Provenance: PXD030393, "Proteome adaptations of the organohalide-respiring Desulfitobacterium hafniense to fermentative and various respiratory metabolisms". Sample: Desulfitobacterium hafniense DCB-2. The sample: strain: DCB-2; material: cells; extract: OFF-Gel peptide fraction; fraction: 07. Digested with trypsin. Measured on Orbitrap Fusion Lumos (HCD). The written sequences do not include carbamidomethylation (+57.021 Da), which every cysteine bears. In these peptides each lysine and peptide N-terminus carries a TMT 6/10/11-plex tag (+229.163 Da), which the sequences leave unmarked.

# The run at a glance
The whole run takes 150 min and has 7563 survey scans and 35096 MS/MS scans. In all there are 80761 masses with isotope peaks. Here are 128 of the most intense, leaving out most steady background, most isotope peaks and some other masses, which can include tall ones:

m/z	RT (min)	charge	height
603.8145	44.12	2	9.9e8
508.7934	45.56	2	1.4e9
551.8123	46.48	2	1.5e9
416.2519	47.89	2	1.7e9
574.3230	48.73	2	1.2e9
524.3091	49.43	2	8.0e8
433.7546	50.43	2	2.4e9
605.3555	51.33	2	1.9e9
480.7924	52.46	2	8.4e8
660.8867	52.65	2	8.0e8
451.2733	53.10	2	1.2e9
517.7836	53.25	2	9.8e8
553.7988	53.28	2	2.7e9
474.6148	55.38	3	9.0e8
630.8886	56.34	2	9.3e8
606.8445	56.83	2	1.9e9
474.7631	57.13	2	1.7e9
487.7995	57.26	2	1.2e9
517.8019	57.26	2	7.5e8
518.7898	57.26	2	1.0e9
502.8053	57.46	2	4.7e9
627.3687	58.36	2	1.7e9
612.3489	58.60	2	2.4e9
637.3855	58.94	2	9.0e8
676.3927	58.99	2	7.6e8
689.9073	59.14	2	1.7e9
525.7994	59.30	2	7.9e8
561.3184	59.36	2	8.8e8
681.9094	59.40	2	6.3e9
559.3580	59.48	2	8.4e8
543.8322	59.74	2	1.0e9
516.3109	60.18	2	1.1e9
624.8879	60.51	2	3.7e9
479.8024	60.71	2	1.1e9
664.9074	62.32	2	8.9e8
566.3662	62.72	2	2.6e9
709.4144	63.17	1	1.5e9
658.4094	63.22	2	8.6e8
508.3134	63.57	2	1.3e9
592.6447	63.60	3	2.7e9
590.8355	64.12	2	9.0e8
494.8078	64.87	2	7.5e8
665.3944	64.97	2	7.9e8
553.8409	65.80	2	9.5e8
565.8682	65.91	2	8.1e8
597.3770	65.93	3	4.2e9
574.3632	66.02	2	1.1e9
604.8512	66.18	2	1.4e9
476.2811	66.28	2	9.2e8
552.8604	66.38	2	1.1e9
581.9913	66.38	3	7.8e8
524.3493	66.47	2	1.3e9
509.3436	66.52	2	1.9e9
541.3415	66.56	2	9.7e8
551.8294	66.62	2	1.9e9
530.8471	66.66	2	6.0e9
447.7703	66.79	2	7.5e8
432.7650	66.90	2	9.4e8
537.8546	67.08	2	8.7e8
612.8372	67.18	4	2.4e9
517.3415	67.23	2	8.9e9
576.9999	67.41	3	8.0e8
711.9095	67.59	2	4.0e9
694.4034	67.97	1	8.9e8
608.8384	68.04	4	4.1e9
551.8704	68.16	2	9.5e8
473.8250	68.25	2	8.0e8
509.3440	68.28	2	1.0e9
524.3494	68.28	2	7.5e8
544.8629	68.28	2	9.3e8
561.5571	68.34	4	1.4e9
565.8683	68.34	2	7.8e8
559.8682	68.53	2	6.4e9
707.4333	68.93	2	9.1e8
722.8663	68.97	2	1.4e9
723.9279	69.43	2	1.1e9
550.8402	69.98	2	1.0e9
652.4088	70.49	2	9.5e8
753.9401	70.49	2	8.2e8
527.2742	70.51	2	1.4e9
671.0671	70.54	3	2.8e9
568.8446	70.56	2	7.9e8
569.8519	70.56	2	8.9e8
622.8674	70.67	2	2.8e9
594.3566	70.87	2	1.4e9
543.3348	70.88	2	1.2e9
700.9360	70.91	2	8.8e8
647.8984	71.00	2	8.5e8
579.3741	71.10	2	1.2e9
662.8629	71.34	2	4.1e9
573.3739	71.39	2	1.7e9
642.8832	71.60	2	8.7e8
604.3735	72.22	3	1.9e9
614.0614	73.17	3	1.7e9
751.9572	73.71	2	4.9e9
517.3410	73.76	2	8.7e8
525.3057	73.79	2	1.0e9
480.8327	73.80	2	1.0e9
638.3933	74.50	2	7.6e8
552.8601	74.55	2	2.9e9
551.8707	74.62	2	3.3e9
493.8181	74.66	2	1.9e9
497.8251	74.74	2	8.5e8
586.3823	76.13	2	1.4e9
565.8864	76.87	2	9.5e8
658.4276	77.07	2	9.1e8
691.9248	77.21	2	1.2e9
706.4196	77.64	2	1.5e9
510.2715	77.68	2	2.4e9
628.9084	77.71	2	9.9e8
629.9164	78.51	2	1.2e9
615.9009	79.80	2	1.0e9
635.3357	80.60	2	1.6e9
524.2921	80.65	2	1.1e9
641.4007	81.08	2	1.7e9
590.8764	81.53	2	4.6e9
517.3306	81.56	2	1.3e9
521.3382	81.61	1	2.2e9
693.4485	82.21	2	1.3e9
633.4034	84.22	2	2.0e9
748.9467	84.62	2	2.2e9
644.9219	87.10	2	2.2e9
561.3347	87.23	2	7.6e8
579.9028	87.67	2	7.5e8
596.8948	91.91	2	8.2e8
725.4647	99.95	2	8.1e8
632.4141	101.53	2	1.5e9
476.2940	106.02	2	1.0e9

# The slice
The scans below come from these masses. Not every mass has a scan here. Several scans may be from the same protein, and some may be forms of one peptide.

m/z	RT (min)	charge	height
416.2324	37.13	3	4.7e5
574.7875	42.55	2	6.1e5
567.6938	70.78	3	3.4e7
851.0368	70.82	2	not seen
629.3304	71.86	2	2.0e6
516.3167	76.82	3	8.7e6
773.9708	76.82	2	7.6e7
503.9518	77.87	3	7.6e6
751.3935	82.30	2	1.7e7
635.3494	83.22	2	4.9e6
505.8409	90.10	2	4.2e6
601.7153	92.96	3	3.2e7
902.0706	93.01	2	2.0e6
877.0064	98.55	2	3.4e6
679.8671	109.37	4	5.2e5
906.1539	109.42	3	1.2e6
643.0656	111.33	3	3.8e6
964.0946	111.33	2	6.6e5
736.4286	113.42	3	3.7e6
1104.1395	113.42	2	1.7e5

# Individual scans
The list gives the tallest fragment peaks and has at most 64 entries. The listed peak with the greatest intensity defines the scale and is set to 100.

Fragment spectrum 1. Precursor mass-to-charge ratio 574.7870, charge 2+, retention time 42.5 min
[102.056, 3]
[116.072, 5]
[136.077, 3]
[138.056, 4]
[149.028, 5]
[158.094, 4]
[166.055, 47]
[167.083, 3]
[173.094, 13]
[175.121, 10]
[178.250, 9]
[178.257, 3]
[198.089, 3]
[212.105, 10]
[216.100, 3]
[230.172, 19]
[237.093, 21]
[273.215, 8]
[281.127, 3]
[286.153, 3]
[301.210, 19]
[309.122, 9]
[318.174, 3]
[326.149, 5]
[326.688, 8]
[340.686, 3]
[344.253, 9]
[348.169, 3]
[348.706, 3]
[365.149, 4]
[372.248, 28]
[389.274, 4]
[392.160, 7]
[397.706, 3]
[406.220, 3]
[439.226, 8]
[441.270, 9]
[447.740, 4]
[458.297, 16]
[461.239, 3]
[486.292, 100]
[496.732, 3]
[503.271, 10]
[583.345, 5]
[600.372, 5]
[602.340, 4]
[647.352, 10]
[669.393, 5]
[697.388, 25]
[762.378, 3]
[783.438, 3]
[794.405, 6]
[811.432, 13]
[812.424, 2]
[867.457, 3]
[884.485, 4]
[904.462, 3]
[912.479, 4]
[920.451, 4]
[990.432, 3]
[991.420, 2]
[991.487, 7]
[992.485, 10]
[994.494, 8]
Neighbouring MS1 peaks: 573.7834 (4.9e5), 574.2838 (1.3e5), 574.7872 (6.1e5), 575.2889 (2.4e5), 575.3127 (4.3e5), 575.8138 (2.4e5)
Rank 1: AANPNNTAM[+15.9949] [0.99]
Protein: Swt1-like HEPN domain-containing protein (Dhaf_0639, B8FV58)
What each peak is:
166.055  y1
237.093  y2
301.210  b1
372.248  b2
486.292  b3
583.345  b4
697.388  b5
811.432  b6
912.479  b7
102.056  y1-CH4SO
173.094  y2-CH4SO
794.405  b6-NH3
273.215  a1
344.253  a2
458.297  a3
669.393  a5
783.438  a6
884.485  a7
198.089  internal NT-H2O
212.105  internal NP
216.100  internal NT
326.149  internal NPN
230.172  tag ion

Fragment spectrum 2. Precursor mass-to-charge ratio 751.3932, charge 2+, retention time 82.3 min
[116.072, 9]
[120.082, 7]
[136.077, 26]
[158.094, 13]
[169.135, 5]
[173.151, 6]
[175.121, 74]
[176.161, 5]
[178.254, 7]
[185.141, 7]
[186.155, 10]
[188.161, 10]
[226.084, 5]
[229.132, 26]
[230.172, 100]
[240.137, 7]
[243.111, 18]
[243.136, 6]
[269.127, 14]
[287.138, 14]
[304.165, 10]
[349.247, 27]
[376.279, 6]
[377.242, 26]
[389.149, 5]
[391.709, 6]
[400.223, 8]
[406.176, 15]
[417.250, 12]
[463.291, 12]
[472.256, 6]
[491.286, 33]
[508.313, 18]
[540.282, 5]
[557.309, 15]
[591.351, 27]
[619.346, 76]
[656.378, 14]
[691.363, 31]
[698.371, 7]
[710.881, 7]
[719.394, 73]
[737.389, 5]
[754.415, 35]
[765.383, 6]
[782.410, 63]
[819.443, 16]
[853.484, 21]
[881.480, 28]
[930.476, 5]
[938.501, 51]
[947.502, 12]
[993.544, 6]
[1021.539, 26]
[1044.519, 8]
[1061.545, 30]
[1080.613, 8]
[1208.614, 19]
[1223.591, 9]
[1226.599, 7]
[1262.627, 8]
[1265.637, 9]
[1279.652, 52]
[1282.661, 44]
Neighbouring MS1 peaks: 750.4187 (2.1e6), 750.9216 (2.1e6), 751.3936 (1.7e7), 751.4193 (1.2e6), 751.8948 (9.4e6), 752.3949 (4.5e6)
Rank 1: FNQYVGM[+15.9949]IER [0.99]
Protein: Swt1-like HEPN domain-containing protein (Dhaf_0639, B8FV58)
What each peak is:
175.121  y1
304.165  y2
417.250  y3
377.242  b1
491.286  b2
619.346  b3
782.410  b4
881.480  b5
938.501  b6
158.094  y1-NH3
287.138  y2-NH3
400.223  y3-NH3
557.309  y5-CH4SO
656.378  y6-CH4SO
819.443  y7-CH4SO
947.502  y8-CH4SO
1061.545  y9-CH4SO
765.383  b4-NH3
1021.539  b7-CH4SO
349.247  a1
463.291  a2
591.351  a3
754.415  a4
853.484  a5
719.394  p-CH4SO^2+
243.111  internal NQ
243.136  internal IE
406.176  internal NQY
120.082  immonium F
136.077  immonium Y
230.172  tag ion

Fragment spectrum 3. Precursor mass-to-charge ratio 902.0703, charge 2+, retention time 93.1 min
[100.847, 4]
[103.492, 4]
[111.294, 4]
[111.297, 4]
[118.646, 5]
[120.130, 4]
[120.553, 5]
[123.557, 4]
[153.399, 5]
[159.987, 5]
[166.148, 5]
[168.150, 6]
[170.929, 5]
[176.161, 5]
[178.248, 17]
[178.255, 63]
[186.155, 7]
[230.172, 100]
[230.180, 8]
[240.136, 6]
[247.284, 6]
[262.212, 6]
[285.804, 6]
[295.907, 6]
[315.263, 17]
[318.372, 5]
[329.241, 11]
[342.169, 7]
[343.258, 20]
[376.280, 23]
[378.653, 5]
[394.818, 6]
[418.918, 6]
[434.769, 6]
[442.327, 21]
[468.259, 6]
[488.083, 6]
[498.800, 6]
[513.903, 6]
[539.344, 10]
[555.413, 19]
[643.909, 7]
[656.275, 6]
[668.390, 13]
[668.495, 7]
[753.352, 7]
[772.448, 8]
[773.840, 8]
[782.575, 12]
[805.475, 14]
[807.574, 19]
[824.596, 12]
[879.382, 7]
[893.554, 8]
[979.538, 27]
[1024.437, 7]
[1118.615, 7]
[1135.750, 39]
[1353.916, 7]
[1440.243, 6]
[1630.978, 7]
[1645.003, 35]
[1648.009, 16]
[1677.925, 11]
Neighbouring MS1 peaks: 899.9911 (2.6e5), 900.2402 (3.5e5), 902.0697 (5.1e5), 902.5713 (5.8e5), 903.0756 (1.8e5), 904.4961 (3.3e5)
Rank 1: LVILRPVDEYK [0.99]
Protein: Swt1-like HEPN domain-containing protein (Dhaf_0639, B8FV58)
What each peak is:
376.280  y1
539.344  y2
668.390  y3
979.538  y6
343.258  b1
442.327  b2
555.413  b3
668.495  b4
824.596  b5
1135.750  b8
1118.615  y7-NH3
807.574  b5-NH3
315.263  a1
893.554  p-NH3^2+
468.259  internal RPVD
230.172  tag ion

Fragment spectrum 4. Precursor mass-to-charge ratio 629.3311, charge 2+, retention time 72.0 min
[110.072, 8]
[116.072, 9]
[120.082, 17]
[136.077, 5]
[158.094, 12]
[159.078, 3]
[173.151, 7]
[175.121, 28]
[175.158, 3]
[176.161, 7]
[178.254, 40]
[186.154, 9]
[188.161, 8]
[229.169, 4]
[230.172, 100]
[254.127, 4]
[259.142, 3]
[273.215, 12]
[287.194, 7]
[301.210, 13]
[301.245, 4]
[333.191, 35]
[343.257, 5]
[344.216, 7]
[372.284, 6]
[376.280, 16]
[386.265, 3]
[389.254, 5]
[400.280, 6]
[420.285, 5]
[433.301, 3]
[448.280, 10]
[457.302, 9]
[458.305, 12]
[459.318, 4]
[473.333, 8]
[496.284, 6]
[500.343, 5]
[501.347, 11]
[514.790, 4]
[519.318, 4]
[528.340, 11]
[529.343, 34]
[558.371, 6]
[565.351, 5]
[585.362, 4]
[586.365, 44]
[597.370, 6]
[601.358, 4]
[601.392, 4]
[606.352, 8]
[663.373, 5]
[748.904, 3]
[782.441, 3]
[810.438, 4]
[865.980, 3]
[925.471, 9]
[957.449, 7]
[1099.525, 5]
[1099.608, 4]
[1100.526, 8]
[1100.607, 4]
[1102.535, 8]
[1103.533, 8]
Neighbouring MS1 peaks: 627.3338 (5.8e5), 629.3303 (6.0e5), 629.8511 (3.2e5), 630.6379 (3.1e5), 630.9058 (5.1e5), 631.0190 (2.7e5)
Rank 1: AFASGFDGTR [0.99]
Protein: Swt1-like HEPN domain-containing protein (Dhaf_0639, B8FV58)
What each peak is:
175.121  y1
333.191  y3
957.449  y9
301.210  b1
448.280  b2
519.318  b3
606.352  b4
663.373  b5
810.438  b6
925.471  b7
158.094  y1-NH3
259.142  y2-NH3
273.215  a1
420.285  a2
120.082  immonium F
230.172  tag ion

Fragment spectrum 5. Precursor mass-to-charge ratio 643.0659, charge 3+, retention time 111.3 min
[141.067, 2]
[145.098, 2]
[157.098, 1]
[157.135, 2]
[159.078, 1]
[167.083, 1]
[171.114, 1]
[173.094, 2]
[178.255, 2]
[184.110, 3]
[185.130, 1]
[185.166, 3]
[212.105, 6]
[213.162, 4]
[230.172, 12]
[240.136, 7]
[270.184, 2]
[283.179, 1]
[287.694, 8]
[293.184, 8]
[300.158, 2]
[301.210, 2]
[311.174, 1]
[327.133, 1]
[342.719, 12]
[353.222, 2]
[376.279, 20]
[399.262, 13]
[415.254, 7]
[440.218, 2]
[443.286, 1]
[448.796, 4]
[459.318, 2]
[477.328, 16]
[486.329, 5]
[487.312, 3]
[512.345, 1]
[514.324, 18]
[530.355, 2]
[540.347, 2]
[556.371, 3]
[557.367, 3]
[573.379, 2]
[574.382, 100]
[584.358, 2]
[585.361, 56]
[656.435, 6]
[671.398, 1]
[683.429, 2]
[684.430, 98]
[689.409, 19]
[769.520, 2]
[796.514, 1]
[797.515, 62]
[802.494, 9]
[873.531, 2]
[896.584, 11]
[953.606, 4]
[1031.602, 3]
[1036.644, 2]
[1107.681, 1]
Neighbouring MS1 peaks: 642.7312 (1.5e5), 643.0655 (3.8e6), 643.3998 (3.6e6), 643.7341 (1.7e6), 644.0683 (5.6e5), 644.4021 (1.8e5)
Rank 1: ANVAVLVGTALDPTK [0.99]
Protein: Swt1-like HEPN domain-containing protein (Dhaf_0639, B8FV58)
What each peak is:
376.279  y1
477.328  y2
574.382  y3
287.694  y3^2+
689.409  y4
802.494  y5
873.531  y6
1031.602  y8
301.210  b1
415.254  b2
514.324  b3
585.361  b4
684.430  b5
797.515  b6
896.584  b7
953.606  b8
459.318  y2-H2O
556.371  y3-H2O
671.398  y4-H2O
1036.644  b9-H2O
1107.681  b10-H2O
486.329  a3
557.367  a4
656.435  a5
769.520  a6
141.067  internal GT-H2O
145.098  internal TA-CO
157.098  internal VG
157.135  internal AL-CO
159.078  internal GT
171.114  internal VA
173.094  internal TA
185.130  internal AL
185.166  internal VL-CO
213.162  internal VL
270.184  internal VAV
300.158  internal ALD
230.172  tag ion

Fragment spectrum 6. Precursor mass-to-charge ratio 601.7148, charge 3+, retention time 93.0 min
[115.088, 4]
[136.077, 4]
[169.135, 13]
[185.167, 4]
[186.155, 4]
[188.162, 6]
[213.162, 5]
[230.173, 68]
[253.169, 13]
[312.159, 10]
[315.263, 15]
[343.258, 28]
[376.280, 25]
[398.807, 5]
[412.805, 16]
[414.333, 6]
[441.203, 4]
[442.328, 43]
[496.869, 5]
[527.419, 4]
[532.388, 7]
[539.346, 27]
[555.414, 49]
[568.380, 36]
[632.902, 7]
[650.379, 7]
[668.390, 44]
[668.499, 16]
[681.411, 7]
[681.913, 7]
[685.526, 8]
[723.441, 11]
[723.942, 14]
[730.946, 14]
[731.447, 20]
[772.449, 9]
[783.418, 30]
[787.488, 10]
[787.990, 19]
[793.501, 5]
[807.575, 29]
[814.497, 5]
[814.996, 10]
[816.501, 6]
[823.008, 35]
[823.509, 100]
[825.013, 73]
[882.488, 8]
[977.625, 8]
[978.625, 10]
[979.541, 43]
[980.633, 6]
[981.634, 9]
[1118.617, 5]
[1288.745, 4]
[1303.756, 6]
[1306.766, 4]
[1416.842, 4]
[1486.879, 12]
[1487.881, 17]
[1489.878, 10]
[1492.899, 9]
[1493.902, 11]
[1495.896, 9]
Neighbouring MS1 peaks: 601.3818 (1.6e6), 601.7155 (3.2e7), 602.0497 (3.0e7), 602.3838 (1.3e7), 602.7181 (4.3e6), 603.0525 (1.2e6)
Same neutral mass as scan 3, at another charge and at about the same time. Recurring here: scan 3's b1, b2, b3, b4, y1, y2, y3 and y6.
Rank 1: LVILRPVDEYK [0.99]
Protein: Swt1-like HEPN domain-containing protein (Dhaf_0639, B8FV58)
What each peak is:
376.280  y1
539.346  y2
668.390  y3
783.418  y4
882.488  y5
979.541  y6
681.411  y9^2+
730.946  y10^2+
343.258  b1
442.328  b2
555.414  b3
668.499  b4
412.805  b5^2+
568.380  b8^2+
632.902  b9^2+
650.379  y3-H2O
1118.617  y7-NH3
807.575  b5-NH3
315.263  a1
414.333  a2
527.419  a3
185.167  internal VI-CO
213.162  internal VI
312.159  internal PVD
441.203  internal PVDE
136.077  immonium Y
230.173  tag ion
681.913  y9^2+ isotope
731.447  y10^2+ isotope

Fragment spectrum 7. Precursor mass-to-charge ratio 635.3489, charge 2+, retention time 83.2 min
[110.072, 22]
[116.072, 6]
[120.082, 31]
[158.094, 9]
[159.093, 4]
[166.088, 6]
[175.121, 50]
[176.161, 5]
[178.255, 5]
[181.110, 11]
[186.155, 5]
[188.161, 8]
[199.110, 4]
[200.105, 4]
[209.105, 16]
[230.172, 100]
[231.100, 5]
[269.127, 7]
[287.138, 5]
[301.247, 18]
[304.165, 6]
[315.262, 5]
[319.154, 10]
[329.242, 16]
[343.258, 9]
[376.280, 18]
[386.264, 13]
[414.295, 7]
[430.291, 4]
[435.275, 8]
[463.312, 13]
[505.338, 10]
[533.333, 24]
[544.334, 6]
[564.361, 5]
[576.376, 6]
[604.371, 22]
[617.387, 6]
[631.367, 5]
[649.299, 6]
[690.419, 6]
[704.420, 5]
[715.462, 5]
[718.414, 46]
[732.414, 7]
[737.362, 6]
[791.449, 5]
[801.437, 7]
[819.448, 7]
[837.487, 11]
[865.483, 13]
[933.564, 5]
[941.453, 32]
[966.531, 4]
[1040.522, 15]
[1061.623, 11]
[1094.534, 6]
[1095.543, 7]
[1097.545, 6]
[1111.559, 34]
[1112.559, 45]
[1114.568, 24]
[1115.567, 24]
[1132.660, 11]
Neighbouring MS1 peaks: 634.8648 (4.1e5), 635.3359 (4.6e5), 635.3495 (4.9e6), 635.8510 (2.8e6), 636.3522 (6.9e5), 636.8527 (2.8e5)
Rank 1: VGFANFTER [0.99]
Protein: Arsenite methyltransferase (Dhaf_3113, B8G075)
What each peak is:
175.121  y1
304.165  y2
737.362  y6
941.453  y8
329.242  b1
386.264  b2
533.333  b3
604.371  b4
718.414  b5
865.483  b6
966.531  b7
158.094  y1-NH3
287.138  y2-NH3
649.299  y5-NH3
301.247  a1
505.338  a3
576.376  a4
690.419  a5
837.487  a6
120.082  immonium F
230.172  tag ion

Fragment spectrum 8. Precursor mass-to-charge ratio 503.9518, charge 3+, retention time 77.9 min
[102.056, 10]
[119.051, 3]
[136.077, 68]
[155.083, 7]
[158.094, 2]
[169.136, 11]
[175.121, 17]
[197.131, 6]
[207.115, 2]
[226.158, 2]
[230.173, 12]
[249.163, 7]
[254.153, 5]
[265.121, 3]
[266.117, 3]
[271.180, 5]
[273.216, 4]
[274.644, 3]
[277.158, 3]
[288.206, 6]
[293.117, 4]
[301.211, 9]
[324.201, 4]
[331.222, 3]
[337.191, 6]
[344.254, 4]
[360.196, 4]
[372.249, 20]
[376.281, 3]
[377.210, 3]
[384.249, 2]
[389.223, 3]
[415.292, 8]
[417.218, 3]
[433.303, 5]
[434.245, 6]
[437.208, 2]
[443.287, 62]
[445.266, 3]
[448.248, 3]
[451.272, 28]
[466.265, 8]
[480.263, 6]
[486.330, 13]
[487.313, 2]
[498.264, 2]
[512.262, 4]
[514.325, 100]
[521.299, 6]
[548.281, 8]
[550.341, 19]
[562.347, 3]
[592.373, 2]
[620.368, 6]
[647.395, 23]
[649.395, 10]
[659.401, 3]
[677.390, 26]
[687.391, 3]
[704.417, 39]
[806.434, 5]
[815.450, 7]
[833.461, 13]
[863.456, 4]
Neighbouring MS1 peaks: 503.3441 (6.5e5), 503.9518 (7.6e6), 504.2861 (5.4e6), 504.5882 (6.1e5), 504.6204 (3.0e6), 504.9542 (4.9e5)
Rank 1: AAAAYEGPVYIR [0.99]
Protein: Transketolase central region (Dhaf_4744, B8FYY7)
What each peak is:
175.121  y1
288.206  y2
451.272  y3
550.341  y4
647.395  y5
324.201  y5^2+
704.417  y6
833.461  y7
301.211  b1
372.249  b2
443.287  b3
514.325  b4
677.390  b5
806.434  b6
863.456  b7
158.094  y1-NH3
271.180  y2-NH3
434.245  y3-NH3
687.391  y6-NH3
815.450  y7-H2O
273.216  a1
344.254  a2
415.292  a3
486.330  a4
649.395  a5
155.083  internal GP
169.136  internal PV-CO
197.131  internal PV
249.163  internal YI-CO
254.153  internal GPV
265.121  internal YE-CO
277.158  internal YI
293.117  internal YE
360.196  internal PVY
417.218  internal GPVY
102.056  immonium E
136.077  immonium Y
230.173  tag ion

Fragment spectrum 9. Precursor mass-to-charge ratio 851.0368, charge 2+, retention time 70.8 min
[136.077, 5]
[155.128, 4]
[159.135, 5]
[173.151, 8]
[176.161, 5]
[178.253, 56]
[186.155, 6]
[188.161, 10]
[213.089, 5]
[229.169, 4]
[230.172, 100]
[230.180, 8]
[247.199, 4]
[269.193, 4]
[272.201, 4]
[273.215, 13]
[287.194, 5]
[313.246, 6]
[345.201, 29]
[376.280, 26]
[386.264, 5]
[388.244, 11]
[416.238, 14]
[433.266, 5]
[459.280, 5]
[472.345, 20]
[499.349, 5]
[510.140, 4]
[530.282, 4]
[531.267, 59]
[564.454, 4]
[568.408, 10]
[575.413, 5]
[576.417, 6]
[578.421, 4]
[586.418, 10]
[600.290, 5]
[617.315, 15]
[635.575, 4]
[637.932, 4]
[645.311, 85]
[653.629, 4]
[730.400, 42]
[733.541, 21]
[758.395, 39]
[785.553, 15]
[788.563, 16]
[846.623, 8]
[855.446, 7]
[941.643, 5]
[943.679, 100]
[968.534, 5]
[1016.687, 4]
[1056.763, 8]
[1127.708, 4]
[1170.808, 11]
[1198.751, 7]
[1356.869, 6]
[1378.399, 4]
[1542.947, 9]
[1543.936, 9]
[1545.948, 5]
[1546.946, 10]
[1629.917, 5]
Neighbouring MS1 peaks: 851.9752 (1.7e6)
Rank 1: DADNIPIKK [0.99]
Protein: Swt1-like HEPN domain-containing protein (Dhaf_0639, B8FV58)
What each peak is:
376.280  y1
733.541  y2
846.623  y3
943.679  y4
472.345  y4^2+
1056.763  y5
1170.808  y6
1356.869  y8
345.201  b1
416.238  b2
531.267  b3
645.311  b4
758.395  b5
855.446  b6
968.534  b7
388.244  a2
617.315  a4
730.400  a5
568.408  internal PIK
230.172  tag ion

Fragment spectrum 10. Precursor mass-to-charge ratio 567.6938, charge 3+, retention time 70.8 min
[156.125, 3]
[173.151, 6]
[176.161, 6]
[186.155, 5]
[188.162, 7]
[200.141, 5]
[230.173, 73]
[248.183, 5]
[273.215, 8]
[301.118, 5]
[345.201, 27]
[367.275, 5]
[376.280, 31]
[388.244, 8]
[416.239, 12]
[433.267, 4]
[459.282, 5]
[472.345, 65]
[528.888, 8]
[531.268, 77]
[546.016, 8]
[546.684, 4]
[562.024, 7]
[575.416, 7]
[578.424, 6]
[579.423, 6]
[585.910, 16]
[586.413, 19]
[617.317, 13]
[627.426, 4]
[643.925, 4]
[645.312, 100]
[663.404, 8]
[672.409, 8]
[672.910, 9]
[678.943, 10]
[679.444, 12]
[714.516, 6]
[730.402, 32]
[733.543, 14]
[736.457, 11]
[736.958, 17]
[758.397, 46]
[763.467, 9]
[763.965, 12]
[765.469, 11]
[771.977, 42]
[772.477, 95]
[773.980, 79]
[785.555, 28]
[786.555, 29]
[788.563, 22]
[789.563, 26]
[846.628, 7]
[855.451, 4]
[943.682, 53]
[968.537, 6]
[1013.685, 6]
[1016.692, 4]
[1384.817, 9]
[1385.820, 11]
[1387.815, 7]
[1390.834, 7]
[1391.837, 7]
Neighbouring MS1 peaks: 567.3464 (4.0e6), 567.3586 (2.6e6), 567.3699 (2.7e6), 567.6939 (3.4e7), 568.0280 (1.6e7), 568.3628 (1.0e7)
The same neutral mass as scan 9, at another charge and at about the same time. Shared peaks include scan 9's b5, b6, b7, y1, y2, y3, y4 and y4^2+.
Rank 1: DADNIPIKK [0.99]
Protein: Swt1-like HEPN domain-containing protein (Dhaf_0639, B8FV58)
What each peak is:
376.280  y1
733.543  y2
367.275  y2^2+
846.628  y3
943.682  y4
472.345  y4^2+
528.888  y5^2+
585.910  y6^2+
678.943  y8^2+
345.201  b1
416.239  b2
531.268  b3
645.312  b4
758.397  b5
855.451  b6
968.537  b7
663.404  b8^2+
388.244  a2
617.317  a4
730.402  a5
562.024  p-NH3^3+
301.118  internal ADN
230.173  tag ion
586.413  y6^2+ isotope
679.444  y8^2+ isotope

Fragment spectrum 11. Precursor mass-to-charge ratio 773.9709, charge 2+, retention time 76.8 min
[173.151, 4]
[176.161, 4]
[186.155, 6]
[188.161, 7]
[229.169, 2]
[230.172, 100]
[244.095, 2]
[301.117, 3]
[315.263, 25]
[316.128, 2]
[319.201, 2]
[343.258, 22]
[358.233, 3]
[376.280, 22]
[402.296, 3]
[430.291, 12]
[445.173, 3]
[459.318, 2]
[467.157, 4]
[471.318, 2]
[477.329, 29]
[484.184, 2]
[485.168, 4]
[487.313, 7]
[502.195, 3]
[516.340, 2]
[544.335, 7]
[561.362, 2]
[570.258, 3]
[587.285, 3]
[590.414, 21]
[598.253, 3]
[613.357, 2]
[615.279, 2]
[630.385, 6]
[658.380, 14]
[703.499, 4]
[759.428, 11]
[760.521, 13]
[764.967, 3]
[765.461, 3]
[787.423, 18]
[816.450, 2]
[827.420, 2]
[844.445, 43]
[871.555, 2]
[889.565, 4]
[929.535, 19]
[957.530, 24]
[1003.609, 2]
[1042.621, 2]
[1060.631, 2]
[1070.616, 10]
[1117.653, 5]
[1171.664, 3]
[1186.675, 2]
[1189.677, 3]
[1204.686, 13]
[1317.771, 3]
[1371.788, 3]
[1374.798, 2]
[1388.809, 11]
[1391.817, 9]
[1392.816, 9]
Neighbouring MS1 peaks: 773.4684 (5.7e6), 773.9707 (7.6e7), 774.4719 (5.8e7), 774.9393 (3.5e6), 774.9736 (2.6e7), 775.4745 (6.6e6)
Rank 1: ISGGNEGIITK [0.99]
Protein: Swt1-like HEPN domain-containing protein (Dhaf_0639, B8FV58)
What each peak is:
376.280  y1
477.329  y2
590.414  y3
703.499  y4
760.521  y5
889.565  y6
1003.609  y7
1060.631  y8
1117.653  y9
1204.686  y10
343.258  b1
430.291  b2
487.313  b3
544.335  b4
658.380  b5
787.423  b6
844.445  b7
957.530  b8
1070.616  b9
1171.664  b10
871.555  y6-H2O
1042.621  y8-H2O
1186.675  y10-H2O
827.420  b7-NH3
315.263  a1
402.296  a2
459.318  a3
516.340  a4
630.385  a5
759.428  a6
816.450  a7
929.535  a8
764.967  p-H2O^2+
765.461  p-NH3^2+
244.095  internal NE
301.117  internal GNE
316.128  internal SGGN
230.172  tag ion

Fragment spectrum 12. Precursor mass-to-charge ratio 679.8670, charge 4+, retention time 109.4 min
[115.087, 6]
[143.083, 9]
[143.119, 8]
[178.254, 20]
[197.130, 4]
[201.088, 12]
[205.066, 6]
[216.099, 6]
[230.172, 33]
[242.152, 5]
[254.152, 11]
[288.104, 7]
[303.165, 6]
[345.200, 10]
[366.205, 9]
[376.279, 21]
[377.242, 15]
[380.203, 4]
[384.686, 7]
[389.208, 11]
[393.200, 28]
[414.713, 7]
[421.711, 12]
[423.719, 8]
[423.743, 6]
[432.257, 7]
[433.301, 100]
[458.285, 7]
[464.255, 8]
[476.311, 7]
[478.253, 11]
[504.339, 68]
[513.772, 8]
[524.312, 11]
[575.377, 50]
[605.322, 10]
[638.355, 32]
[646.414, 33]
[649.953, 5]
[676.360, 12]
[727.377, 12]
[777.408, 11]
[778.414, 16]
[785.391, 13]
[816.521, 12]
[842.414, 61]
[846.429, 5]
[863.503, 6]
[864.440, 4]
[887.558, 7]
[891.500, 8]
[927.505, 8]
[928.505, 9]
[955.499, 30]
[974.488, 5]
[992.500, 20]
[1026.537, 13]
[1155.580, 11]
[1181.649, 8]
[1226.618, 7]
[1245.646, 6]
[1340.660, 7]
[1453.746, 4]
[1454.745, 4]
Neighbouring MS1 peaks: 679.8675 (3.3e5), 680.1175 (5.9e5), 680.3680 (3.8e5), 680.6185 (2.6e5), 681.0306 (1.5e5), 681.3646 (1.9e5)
Rank 1: FFNM[+15.9949]GIAEANLM[+15.9949]GTAAGLAAAGK [0.99]
Protein: Transketolase central region (Dhaf_4744, B8FYY7)
What each peak is:
376.279  y1
433.301  y2
504.339  y3
575.377  y4
646.414  y5
816.521  y7
887.558  y8
377.242  b1
524.312  b2
638.355  b3
785.391  b4
842.414  b5
955.499  b6
1026.537  b7
1155.580  b8
1226.618  b9
1340.660  b10
1453.746  b11
778.414  b5-CH4SO
891.500  b6-CH4SO
927.505  a6
115.087  internal AA-CO
143.083  internal AA
201.088  internal AE
205.066  internal M[+15.9949]G
242.152  internal GIA
230.172  tag ion
928.505  a6 isotope
1454.745  b11 isotope

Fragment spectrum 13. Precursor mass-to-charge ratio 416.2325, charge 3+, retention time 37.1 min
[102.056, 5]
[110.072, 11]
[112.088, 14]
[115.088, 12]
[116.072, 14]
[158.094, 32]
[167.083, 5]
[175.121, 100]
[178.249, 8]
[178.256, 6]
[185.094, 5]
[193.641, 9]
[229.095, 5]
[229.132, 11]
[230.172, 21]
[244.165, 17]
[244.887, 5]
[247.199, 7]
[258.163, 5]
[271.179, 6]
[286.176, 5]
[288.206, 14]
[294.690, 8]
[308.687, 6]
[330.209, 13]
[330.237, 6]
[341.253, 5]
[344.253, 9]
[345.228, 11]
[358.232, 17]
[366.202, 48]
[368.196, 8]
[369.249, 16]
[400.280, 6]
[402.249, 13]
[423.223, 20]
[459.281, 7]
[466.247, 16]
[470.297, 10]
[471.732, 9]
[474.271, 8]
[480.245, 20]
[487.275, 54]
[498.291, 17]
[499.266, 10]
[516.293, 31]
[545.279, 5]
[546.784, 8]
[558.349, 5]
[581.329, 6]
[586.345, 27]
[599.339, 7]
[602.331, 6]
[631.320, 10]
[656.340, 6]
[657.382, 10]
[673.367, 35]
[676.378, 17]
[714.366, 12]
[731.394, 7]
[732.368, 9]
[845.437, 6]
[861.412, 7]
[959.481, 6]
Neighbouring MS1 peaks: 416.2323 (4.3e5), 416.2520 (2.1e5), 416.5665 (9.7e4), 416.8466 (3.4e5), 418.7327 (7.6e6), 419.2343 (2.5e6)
Rank 1: RETDNNLR [0.99]
Protein: Swt1-like HEPN domain-containing protein (Dhaf_0639, B8FV58)
What each peak is:
175.121  y1
288.206  y2
402.249  y3
516.293  y4
631.320  y5
732.368  y6
861.412  y7
193.641  b1^2+
258.163  b2^2+
308.687  b3^2+
731.394  b4
366.202  b4^2+
845.437  b5
423.223  b5^2+
959.481  b6
480.245  b6^2+
158.094  y1-NH3
271.179  y2-NH3
499.266  y4-NH3
498.291  b2-NH3
599.339  b3-NH3
714.366  b4-NH3
471.732  b6-NH3^2+
229.095  internal NN
102.056  immonium E
112.088  immonium R-NH3
230.172  tag ion

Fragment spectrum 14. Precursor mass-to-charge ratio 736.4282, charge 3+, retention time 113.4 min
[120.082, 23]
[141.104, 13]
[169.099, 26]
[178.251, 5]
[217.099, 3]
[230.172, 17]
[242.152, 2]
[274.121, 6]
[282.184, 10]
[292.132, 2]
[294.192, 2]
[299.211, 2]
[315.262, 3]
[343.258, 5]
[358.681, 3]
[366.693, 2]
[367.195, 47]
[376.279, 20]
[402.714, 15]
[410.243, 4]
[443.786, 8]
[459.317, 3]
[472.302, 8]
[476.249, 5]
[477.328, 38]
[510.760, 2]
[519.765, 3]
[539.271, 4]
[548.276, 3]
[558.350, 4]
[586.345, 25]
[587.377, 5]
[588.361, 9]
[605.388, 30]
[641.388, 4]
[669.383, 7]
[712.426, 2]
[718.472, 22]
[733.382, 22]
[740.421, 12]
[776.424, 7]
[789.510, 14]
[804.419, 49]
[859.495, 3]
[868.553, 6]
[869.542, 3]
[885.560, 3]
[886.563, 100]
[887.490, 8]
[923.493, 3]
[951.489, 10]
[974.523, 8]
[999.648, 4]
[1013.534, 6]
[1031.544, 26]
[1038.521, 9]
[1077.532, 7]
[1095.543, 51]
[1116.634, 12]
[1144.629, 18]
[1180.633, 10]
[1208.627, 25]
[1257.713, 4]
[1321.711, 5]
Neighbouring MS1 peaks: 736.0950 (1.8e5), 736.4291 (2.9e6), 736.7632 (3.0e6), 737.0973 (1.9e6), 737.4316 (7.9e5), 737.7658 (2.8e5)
Rank 1: IENM[+15.9949]AFSGLIPALQTK [0.99]
Protein: Extracellular solute-binding protein family 3 (Dhaf_3796, B8FRQ2)
What each peak is:
376.279  y1
477.328  y2
605.388  y3
718.472  y4
789.510  y5
886.563  y6
443.786  y6^2+
999.648  y7
343.258  b1
472.302  b2
586.345  b3
733.382  b4
804.419  b5
951.489  b6
1038.521  b7
1095.543  b8
1208.627  b9
1321.711  b10
459.317  y2-H2O
587.377  y3-H2O
588.361  y3-NH3
294.192  y3-H2O^2+
868.553  y6-H2O
869.542  y6-NH3
669.383  b4-CH4SO
740.421  b5-CH4SO
887.490  b6-CH4SO
974.523  b7-CH4SO
1031.544  b8-CH4SO
1077.532  b8-H2O
1144.629  b9-CH4SO
1257.713  b10-CH4SO
315.262  a1
558.350  a3
776.424  a5
923.493  a6
1180.633  a9
141.104  internal PA-CO
169.099  internal PA
242.152  internal LQ
274.121  internal FSG-H2O
282.184  internal IPA
292.132  internal FSG
410.243  internal PALQ
120.082  immonium F
230.172  tag ion

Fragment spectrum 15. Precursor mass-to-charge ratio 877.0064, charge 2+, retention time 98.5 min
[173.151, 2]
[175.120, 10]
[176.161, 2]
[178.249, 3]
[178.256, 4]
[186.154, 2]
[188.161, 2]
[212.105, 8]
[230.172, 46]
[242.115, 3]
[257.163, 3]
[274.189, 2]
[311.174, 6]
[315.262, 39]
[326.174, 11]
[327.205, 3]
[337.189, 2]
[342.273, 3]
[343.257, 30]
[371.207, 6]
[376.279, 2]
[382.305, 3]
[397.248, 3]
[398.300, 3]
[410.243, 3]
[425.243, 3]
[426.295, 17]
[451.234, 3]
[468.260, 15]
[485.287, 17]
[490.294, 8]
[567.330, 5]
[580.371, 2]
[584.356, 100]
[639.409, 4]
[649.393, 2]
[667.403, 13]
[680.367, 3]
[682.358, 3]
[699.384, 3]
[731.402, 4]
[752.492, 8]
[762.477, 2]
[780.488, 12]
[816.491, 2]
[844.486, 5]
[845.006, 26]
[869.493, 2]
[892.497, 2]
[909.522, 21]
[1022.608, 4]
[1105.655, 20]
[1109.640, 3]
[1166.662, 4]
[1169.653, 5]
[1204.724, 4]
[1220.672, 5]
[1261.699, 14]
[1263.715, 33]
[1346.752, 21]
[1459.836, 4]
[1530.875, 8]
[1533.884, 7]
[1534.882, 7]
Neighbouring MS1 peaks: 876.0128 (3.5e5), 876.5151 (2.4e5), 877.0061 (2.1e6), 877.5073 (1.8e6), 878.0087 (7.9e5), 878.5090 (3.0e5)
Rank 1: IM[+15.9949]PGSIPLDVPNVR [0.99]
Protein: Swt1-like HEPN domain-containing protein (Dhaf_0639, B8FV58)
What each peak is:
175.120  y1
274.189  y2
485.287  y4
584.356  y5
699.384  y6
909.522  y8
1022.608  y9
1109.640  y10
1166.662  y11
1263.715  y12
343.257  b1
490.294  b2
731.402  b5
844.486  b6
1169.653  b9
257.163  y2-NH3
371.207  y3-NH3
468.260  y4-NH3
567.330  y5-NH3
682.358  y6-NH3
892.497  y8-NH3
1346.752  y13-CH4SO
426.295  b2-CH4SO
580.371  b4-CH4SO
667.403  b5-CH4SO
780.488  b6-CH4SO
1105.655  b9-CH4SO
1204.724  b10-CH4SO
315.262  a1
816.491  a6
845.006  p-CH4SO^2+
212.105  internal PN
242.115  internal PGS
311.174  internal VPN
326.174  internal PLD
410.243  internal VPNV
425.243  internal PLDV
230.172  tag ion

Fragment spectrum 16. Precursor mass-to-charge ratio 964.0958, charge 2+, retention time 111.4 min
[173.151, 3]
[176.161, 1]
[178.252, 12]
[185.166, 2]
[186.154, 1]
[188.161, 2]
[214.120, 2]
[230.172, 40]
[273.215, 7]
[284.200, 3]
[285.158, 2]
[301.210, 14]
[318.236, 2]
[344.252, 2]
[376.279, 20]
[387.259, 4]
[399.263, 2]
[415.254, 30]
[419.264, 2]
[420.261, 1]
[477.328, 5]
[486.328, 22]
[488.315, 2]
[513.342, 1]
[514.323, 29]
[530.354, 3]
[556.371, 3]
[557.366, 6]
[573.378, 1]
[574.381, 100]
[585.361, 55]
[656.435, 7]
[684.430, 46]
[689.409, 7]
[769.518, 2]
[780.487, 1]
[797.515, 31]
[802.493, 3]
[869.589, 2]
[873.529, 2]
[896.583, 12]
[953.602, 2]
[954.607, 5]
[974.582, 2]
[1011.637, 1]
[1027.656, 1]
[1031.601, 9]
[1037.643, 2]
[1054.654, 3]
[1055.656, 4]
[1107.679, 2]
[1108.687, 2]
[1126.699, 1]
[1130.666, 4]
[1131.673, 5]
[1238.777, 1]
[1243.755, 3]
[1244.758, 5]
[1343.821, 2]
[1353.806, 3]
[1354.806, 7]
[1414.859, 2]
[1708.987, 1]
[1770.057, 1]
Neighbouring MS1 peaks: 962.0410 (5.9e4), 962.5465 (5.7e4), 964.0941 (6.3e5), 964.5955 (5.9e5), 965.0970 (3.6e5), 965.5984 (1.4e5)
The same neutral mass as scan 5, at another charge and at about the same time. Recurring here: that scan's b8, y1, y2, y3, y4, y5, y6 and y8.
Rank 1: ANVAVLVGTALDPTK [0.99]
Protein: Swt1-like HEPN domain-containing protein (Dhaf_0639, B8FV58)
What each peak is:
376.279  y1
477.328  y2
574.381  y3
689.409  y4
802.493  y5
873.529  y6
974.582  y7
1031.601  y8
1130.666  y9
1243.755  y10
301.210  b1
415.254  b2
514.323  b3
585.361  b4
684.430  b5
797.515  b6
896.583  b7
953.602  b8
1054.654  b9
1238.777  b11
1353.806  b12
556.371  y3-H2O
780.487  b6-NH3
1107.679  b10-H2O
273.215  a1
387.259  a2
486.328  a3
557.366  a4
656.435  a5
769.518  a6
214.120  internal NV
284.200  internal AVL
285.158  internal NVA
230.172  tag ion
1055.656  b9 isotope
1108.687  b10-H2O isotope
1131.673  y9 isotope

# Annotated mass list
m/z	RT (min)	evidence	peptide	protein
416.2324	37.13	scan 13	RETDNNLR	Swt1-like HEPN domain-containing protein (B8FV58)
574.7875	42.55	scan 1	AANPNNTAM[+15.9949]	Swt1-like HEPN domain-containing protein (B8FV58)
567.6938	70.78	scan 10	DADNIPIKK	Swt1-like HEPN domain-containing protein (B8FV58)
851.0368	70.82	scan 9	DADNIPIKK	Swt1-like HEPN domain-containing protein (B8FV58)
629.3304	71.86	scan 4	AFASGFDGTR	Swt1-like HEPN domain-containing protein (B8FV58)
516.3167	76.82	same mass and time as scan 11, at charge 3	ISGGNEGIITK	Swt1-like HEPN domain-containing protein (B8FV58)
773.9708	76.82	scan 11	ISGGNEGIITK	Swt1-like HEPN domain-containing protein (B8FV58)
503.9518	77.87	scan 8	AAAAYEGPVYIR	Transketolase central region (B8FYY7)
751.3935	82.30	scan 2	FNQYVGM[+15.9949]IER	Swt1-like HEPN domain-containing protein (B8FV58)
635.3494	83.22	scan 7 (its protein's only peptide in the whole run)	VGFANFTER	Arsenite methyltransferase (B8G075) (rests on one peptide)
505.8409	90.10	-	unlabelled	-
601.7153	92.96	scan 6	LVILRPVDEYK	Swt1-like HEPN domain-containing protein (B8FV58)
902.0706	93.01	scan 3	LVILRPVDEYK	Swt1-like HEPN domain-containing protein (B8FV58)
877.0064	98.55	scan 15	IM[+15.9949]PGSIPLDVPNVR	Swt1-like HEPN domain-containing protein (B8FV58)
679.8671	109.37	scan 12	FFNM[+15.9949]GIAEANLM[+15.9949]GTAAGLAAAGK	Transketolase central region (B8FYY7)
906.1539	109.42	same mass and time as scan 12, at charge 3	FFNM[+15.9949]GIAEANLM[+15.9949]GTAAGLAAAGK	Transketolase central region (B8FYY7)
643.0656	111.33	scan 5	ANVAVLVGTALDPTK	Swt1-like HEPN domain-containing protein (B8FV58)
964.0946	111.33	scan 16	ANVAVLVGTALDPTK	Swt1-like HEPN domain-containing protein (B8FV58)
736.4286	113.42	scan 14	IENM[+15.9949]AFSGLIPALQTK	Extracellular solute-binding protein family 3 (B8FRQ2)
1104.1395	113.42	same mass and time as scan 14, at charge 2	IENM[+15.9949]AFSGLIPALQTK	Extracellular solute-binding protein family 3 (B8FRQ2)

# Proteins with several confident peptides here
- Scans 1, 2, 3, 4, 5, 6, 9, 10, 11, 13, 15 and 16: 9 peptides of Swt1-like HEPN domain-containing protein (Dhaf_0639, B8FV58). These scans cover residues 306-320, 570-583, 752-771, 833-840, 878-888, 919-927, 962-971 and 977-986 of its 1137 residues.
- Scans 8 and 12: 2 peptides of Transketolase central region (Dhaf_4744, B8FYY7). These scans cover residues 48-70 and 150-161 of its 311 residues.